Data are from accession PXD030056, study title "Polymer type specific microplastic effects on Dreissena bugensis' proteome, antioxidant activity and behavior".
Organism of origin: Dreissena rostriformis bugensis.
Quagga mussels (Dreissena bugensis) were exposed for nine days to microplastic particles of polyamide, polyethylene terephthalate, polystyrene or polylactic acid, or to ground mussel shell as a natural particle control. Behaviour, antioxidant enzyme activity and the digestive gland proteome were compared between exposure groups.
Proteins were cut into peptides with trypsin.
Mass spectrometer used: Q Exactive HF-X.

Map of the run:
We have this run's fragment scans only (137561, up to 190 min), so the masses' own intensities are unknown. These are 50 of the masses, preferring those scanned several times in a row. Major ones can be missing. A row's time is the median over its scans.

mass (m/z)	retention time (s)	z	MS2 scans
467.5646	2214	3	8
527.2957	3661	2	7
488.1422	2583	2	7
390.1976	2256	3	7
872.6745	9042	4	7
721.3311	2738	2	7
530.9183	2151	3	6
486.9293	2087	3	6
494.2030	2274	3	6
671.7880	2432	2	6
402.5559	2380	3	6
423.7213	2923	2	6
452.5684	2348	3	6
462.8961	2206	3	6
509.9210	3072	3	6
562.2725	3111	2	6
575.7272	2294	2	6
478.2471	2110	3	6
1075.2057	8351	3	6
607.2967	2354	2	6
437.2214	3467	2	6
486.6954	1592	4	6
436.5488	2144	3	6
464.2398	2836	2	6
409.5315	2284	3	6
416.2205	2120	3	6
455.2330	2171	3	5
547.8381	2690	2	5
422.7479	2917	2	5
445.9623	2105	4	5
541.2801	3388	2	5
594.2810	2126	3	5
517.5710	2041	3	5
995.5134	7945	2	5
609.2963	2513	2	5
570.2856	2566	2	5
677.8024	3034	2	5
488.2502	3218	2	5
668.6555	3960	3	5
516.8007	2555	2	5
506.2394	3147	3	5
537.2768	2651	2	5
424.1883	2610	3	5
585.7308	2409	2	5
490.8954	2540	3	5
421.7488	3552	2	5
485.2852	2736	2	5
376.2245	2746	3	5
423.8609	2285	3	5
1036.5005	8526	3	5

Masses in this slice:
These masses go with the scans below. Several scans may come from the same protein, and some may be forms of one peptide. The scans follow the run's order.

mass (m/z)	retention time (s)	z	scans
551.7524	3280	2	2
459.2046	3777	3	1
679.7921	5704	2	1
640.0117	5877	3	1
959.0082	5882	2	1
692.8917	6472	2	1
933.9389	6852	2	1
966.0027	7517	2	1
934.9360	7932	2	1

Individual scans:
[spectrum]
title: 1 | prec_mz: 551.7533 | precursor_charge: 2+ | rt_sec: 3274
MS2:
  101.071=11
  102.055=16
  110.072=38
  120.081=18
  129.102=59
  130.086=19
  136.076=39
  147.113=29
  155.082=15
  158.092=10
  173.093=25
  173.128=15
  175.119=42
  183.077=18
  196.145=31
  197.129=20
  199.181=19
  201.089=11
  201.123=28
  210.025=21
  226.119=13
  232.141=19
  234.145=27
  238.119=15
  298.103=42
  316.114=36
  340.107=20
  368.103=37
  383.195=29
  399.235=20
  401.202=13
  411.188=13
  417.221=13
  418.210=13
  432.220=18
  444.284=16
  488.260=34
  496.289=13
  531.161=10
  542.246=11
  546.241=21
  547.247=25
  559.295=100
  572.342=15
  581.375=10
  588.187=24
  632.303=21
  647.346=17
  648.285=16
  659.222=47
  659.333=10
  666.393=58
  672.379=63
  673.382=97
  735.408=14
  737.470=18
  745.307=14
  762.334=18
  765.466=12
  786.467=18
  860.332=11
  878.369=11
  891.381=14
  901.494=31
Best match: C[Pyro-carbamidomethyl]SHYGAPLSK, leaning
From: Rieske domain-containing protein (DPMN_006726, A0A9D4RV85, Dreissena polymorpha), if the peptide is right
Peaks accounted for:
147.113 y1 +K
234.145 y2 +S
444.284 y4 +PL
572.342 y6 +GA
735.408 y7 +Y
368.103 b3 +C[Pyro-carbamidomethyl]SH
531.161 b4 +Y
588.187 b5 +G
659.222 b6 +A
129.102 y1-H2O
130.086 y1-NH3
340.107 a3
226.119 internal-GAP
110.072 imm. H
136.076 imm. Y

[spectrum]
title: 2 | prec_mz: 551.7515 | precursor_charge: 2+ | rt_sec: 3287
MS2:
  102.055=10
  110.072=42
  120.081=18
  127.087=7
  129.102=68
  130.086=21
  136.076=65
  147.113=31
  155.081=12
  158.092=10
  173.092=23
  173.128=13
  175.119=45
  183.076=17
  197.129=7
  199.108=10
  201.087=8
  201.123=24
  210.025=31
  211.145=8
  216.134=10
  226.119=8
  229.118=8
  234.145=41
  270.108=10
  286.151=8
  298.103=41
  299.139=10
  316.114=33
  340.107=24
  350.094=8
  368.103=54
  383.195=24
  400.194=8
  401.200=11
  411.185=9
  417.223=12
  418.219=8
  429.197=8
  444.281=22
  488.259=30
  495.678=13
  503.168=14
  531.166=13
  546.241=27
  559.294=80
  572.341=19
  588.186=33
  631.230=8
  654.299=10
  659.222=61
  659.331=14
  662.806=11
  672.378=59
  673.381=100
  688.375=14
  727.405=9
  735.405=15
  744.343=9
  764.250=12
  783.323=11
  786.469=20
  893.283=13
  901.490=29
Best match: C[Pyro-carbamidomethyl]SHYGAPLSK, leaning
From: Rieske domain-containing protein (DPMN_006726, A0A9D4RV85, Dreissena polymorpha), if the peptide is right
Peaks accounted for:
147.113 y1 +K
234.145 y2 +S
444.281 y4 +PL
572.341 y6 +GA
735.405 y7 +Y
368.103 b3 +C[Pyro-carbamidomethyl]SH
531.166 b4 +Y
588.186 b5 +G
659.222 b6 +A
129.102 y1-H2O
130.086 y1-NH3
216.134 y2-H2O
350.094 b3-H2O
340.107 a3
503.168 a4
631.230 a6
226.119 internal-GAP
110.072 imm. H
136.076 imm. Y

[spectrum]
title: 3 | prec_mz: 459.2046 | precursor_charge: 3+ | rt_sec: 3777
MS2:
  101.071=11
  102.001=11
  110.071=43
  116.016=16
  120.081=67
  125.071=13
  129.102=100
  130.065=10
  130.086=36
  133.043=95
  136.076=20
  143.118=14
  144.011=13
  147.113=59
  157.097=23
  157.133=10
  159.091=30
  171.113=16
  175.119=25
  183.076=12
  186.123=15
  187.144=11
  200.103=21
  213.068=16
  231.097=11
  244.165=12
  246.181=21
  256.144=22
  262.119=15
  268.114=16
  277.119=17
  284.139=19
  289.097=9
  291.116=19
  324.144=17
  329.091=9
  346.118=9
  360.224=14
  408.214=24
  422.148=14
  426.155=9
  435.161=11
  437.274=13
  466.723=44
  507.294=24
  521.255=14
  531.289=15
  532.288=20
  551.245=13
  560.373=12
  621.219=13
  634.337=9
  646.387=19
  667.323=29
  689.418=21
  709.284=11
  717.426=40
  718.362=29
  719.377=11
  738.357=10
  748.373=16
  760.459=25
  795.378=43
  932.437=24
Best match: C[Carbamidomethyl]PWHGAC[Carbamidomethyl]FNVK, confident
From: Rieske domain-containing protein (DPMN_006726, A0A9D4RV85, Dreissena polymorpha)
Peaks accounted for:
147.113 y1 +K
246.181 y2 +V
360.224 y3 +N
507.294 y4 +F
667.323 y5 +C[Carbamidomethyl]
738.357 y6 +A
795.378 y7 +G
932.437 y8 +H
466.723 y8++
291.116 b4++
709.284 b6 +GA
435.161 b7++ +C[Carbamidomethyl]
129.102 y1-H2O
130.086 y1-NH3
551.245 y9-NH3++
426.155 b3-H2O
133.043 a1
256.144 internal-PW-CO
262.119 internal-FN
284.139 internal-PW
289.097 internal-GAC[Carbamidomethyl]
324.144 internal-WH
422.148 internal-C[Carbamidomethyl]FN
110.071 imm. H
120.081 imm. F
159.091 imm. W

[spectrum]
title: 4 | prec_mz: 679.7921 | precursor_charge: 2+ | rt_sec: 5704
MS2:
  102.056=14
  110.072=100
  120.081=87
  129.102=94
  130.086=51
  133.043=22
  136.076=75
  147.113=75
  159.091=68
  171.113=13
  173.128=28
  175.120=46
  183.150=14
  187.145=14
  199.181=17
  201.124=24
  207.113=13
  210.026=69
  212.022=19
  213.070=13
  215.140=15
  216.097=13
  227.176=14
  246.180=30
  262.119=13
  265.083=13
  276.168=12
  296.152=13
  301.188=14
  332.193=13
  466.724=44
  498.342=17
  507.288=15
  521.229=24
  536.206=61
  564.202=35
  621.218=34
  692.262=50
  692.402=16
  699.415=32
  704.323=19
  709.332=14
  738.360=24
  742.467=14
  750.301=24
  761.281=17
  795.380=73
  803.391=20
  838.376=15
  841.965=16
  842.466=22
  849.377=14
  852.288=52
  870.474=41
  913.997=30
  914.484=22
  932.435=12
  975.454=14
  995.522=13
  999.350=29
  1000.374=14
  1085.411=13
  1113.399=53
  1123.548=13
Relative to scan 3, this peptide measures about 17.02 Da lighter. Recurring here: that scan's y1, y2, y4, y6, y7, y8 and y8++. Shifted by that mass: scan 3's b6 to 692.262.
Best match: C[Pyro-carbamidomethyl]PWHGAC[Carbamidomethyl]FNVK, leaning
From: Rieske domain-containing protein (DPMN_006726, A0A9D4RV85, Dreissena polymorpha), if the peptide is right
Peaks accounted for:
147.113 y1 +K
246.180 y2 +V
507.288 y4 +FN
738.360 y6 +AC[Carbamidomethyl]
795.380 y7 +G
932.435 y8 +H
466.724 y8++
564.202 b4
621.218 b5 +G
692.262 b6 +A
852.288 b7 +C[Carbamidomethyl]
999.350 b8 +F
1113.399 b9 +N
129.102 y1-H2O
130.086 y1-NH3
213.070 a2
536.206 a4
1085.411 a9
262.119 internal-FN
110.072 imm. H
120.081 imm. F
133.043 imm. C(cam)
159.091 imm. W

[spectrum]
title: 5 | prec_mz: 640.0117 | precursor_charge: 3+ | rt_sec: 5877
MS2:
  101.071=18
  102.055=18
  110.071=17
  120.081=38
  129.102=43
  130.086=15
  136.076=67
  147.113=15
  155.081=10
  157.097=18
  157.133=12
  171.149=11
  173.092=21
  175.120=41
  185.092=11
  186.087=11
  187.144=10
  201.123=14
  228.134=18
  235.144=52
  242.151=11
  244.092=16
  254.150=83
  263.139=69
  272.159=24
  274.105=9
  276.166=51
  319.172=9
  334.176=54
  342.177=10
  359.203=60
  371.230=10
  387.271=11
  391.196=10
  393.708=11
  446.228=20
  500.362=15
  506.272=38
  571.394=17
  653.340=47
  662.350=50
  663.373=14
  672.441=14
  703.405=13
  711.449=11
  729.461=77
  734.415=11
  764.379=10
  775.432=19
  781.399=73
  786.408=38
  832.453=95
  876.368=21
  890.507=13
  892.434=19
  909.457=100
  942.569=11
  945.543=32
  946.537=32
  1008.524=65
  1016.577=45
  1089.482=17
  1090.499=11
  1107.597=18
Best match: SGEMKEVDVGGVGTALLVR isolated at M+1, fairly confident
From: Rieske domain-containing protein (DPMN_006726, A0A9D4RV85, Dreissena polymorpha)
Peaks accounted for:
175.120 y1 +R
387.271 y3 +LV
500.362 y4 +L
571.394 y5 +A
672.441 y6 +T
729.461 y7 +G
942.569 y10 +GGV
274.105 b3 +SGE
876.368 b8
1089.482 b11 +VGG
711.449 y7-H2O
102.055 imm. E

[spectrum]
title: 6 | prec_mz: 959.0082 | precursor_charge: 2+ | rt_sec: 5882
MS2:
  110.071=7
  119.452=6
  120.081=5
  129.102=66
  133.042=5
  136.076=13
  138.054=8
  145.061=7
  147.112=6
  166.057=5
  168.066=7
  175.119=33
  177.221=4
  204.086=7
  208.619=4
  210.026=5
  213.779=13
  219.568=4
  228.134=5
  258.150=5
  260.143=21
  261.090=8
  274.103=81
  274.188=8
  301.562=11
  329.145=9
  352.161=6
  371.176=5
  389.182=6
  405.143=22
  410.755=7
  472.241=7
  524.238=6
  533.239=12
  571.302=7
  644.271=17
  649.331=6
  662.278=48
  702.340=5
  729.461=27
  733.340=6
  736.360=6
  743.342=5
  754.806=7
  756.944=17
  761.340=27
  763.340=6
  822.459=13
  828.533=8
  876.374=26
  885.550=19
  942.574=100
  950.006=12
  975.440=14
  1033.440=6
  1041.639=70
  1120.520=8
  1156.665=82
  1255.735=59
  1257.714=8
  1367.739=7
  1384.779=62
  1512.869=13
Best match: SGEMKEVDVGGVGTALLVR, confident
From: Rieske domain-containing protein (DPMN_006726, A0A9D4RV85, Dreissena polymorpha)
Peaks accounted for:
175.119 y1 +R
274.188 y2 +V
729.461 y7
828.533 y8 +V
885.550 y9 +G
942.574 y10 +G
1041.639 y11 +V
1156.665 y12 +D
1255.735 y13 +V
1384.779 y14 +E
1512.869 y15 +K
756.944 y15++
822.459 y16++ +M
145.061 b2 +SG
274.103 b3 +E
405.143 b4 +M
533.239 b5 +K
662.278 b6 +E
761.340 b7 +V
876.374 b8 +D
975.440 b9 +V
1367.739 y14-NH3
644.271 b6-H2O
743.342 b7-H2O
950.006 p-H2O++
260.143 internal-MK
261.090 internal-EM
329.145 internal-DVGG
371.176 internal-EMK-H2O
389.182 internal-EMK
472.241 internal-KEVD

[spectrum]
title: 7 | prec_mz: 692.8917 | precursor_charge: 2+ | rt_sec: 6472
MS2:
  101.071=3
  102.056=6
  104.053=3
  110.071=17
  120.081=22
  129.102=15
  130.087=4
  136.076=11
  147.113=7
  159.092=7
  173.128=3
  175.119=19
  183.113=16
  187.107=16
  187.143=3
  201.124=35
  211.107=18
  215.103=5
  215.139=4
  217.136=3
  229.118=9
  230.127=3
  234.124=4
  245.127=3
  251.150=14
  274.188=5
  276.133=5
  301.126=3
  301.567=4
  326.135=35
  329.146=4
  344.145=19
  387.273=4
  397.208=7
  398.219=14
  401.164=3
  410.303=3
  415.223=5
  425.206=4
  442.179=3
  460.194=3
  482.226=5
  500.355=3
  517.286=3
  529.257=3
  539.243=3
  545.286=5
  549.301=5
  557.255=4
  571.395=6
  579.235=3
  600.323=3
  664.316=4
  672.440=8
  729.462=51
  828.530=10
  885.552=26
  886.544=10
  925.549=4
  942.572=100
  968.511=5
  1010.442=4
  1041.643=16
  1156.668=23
Relative to scan 6, this peptide measures about 532.23 Da lighter. Recurring here: that scan's y1, y2, y7, y8, y9, y10, y11 and y12. Shifted by that mass: that scan's b8 to 344.145 (b3 here).
Best match: EVDVGGVGTALLVR, confident
From: Rieske domain-containing protein (DPMN_006726, A0A9D4RV85, Dreissena polymorpha)
Peaks accounted for:
175.119 y1 +R
274.188 y2 +V
387.273 y3 +L
500.355 y4 +L
571.395 y5 +A
672.440 y6 +T
729.462 y7 +G
828.530 y8 +V
885.552 y9 +G
942.572 y10 +G
1041.643 y11 +V
1156.668 y12 +D
229.118 b2 +EV
344.145 b3 +D
557.255 b6 +VGG
925.549 y10-NH3
211.107 b2-H2O
326.135 b3-H2O
425.206 b4-H2O
482.226 b5-H2O
539.243 b6-H2O
102.056 a1
201.124 a2
187.107 internal-VD-CO
215.103 internal-VD
329.146 internal-DVGG

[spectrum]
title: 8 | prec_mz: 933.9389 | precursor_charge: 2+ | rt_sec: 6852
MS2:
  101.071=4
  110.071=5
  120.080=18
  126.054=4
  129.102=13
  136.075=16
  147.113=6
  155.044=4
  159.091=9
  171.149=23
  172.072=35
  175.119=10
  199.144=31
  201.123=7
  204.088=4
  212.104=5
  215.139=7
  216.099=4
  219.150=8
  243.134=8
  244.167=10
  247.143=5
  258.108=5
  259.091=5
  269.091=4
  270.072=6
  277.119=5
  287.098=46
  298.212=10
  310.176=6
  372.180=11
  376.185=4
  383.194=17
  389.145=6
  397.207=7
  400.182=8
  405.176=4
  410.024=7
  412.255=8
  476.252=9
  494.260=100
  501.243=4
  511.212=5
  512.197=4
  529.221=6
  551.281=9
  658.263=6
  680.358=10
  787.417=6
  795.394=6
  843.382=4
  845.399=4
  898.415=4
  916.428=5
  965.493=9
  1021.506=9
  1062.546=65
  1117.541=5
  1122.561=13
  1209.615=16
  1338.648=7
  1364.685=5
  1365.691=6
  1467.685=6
Best match: NGDIEEFPGLDSVPSYK, confident
From: Rieske domain-containing protein (DPMN_006726, A0A9D4RV85, Dreissena polymorpha)
Peaks accounted for:
147.113 y1 +K
310.176 y2 +Y
397.207 y3 +S
494.260 y4 +P
680.358 y6 +SV
795.394 y7 +D
965.493 y9 +GL
1062.546 y10 +P
1209.615 y11 +F
1338.648 y12 +E
172.072 b2 +NG
287.098 b3 +D
400.182 b4 +I
529.221 b5 +E
658.263 b6 +E
129.102 y1-H2O
476.252 y4-H2O
155.044 b2-NH3
269.091 b3-H2O
270.072 b3-NH3
511.212 b5-H2O
512.197 b5-NH3
215.139 internal-IE-CO
243.134 internal-IE
259.091 internal-EE
277.119 internal-EF
383.194 internal-PGLD
120.080 imm. F
136.075 imm. Y

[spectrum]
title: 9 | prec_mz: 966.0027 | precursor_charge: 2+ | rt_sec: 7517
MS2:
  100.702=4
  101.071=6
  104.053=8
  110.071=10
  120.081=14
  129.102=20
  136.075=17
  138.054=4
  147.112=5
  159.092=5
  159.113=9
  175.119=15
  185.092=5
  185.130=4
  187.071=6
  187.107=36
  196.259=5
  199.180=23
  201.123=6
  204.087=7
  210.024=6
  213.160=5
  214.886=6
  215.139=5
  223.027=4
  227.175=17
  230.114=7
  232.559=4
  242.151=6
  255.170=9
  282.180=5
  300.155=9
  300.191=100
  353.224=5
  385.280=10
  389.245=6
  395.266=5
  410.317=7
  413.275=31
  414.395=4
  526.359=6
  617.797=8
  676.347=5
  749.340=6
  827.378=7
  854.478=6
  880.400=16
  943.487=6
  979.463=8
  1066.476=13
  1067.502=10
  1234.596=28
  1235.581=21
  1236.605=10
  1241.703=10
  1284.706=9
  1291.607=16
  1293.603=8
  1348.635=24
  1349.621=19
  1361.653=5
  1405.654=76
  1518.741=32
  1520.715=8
Best match: SVLIIGGGPASVMC[Carbamidomethyl]AETLR, confident
From: Rieske domain-containing protein (DPMN_006726, A0A9D4RV85, Dreissena polymorpha)
Peaks accounted for:
175.119 y1 +R
389.245 y3 +TL
880.400 y7
979.463 y8 +V
1234.596 y11 +PAS
617.797 y11++
1291.607 y12 +G
1348.635 y13 +G
1405.654 y14 +G
1518.741 y15 +I
187.107 b2 +SV
300.191 b3 +L
413.275 b4 +I
526.359 b5 +I
282.180 b3-H2O
395.266 b4-H2O
159.113 a2
385.280 a4
199.180 internal-LI-CO
213.160 internal-VL
215.139 internal-TL
227.175 internal-LI
104.053 imm. M

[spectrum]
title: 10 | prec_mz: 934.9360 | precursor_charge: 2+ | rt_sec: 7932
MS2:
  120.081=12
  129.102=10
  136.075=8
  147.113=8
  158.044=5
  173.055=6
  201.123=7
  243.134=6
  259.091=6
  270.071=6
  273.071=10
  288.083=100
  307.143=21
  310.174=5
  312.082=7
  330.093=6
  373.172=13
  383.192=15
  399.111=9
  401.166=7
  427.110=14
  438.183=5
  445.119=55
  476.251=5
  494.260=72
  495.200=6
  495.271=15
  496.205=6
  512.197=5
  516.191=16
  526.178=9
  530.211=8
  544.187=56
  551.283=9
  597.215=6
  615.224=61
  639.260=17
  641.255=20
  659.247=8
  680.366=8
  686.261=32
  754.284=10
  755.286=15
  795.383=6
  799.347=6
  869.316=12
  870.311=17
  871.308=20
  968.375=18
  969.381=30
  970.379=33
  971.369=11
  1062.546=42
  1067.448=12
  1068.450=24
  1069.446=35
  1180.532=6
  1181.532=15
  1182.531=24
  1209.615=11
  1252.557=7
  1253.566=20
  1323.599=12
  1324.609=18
Best match: N[Deamidated]GDIEEFPGLDSVPSYK isolated at M+1, fairly confident
From: Rieske domain-containing protein (DPMN_006726, A0A9D4RV85, Dreissena polymorpha)
Peaks accounted for:
147.113 y1 +K
310.174 y2 +Y
494.260 y4 +PS
680.366 y6 +SV
795.383 y7 +D
1062.546 y10 +PGL
1209.615 y11 +F
173.055 b2 +N[Deamidated]G
288.083 b3 +D
401.166 b4 +I
530.211 b5 +E
659.247 b6 +E
129.102 y1-H2O
476.251 y4-H2O
270.071 b3-H2O
512.197 b5-H2O
373.172 a4
383.192 internal-PGLD
120.081 imm. F
136.075 imm. Y

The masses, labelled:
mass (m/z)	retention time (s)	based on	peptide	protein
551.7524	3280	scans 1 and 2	C[Pyro-carbamidomethyl]SHYGAPLSK (uncertain)	Rieske domain-containing protein (A0A9D4RV85), if the peptide is right
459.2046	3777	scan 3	C[Carbamidomethyl]PWHGAC[Carbamidomethyl]FNVK	Rieske domain-containing protein (A0A9D4RV85)
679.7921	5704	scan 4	C[Pyro-carbamidomethyl]PWHGAC[Carbamidomethyl]FNVK (uncertain)	Rieske domain-containing protein (A0A9D4RV85), if the peptide is right
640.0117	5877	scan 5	SGEMKEVDVGGVGTALLVR isolated at M+1	Rieske domain-containing protein (A0A9D4RV85)
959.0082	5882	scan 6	SGEMKEVDVGGVGTALLVR	Rieske domain-containing protein (A0A9D4RV85)
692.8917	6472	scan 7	EVDVGGVGTALLVR	Rieske domain-containing protein (A0A9D4RV85)
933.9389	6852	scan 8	NGDIEEFPGLDSVPSYK	Rieske domain-containing protein (A0A9D4RV85)
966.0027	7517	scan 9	SVLIIGGGPASVMC[Carbamidomethyl]AETLR	Rieske domain-containing protein (A0A9D4RV85)
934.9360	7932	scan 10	N[Deamidated]GDIEEFPGLDSVPSYK isolated at M+1	Rieske domain-containing protein (A0A9D4RV85)

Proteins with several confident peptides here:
- Scans 3, 5, 6, 7, 8, 9 and 10: 5 peptides of Rieske domain-containing protein (DPMN_006726, A0A9D4RV85, Dreissena polymorpha). These scans cover residues 46-64, 95-122 and 157-175 of its 388 residues. Scans 1, 2 and 4 may belong here too.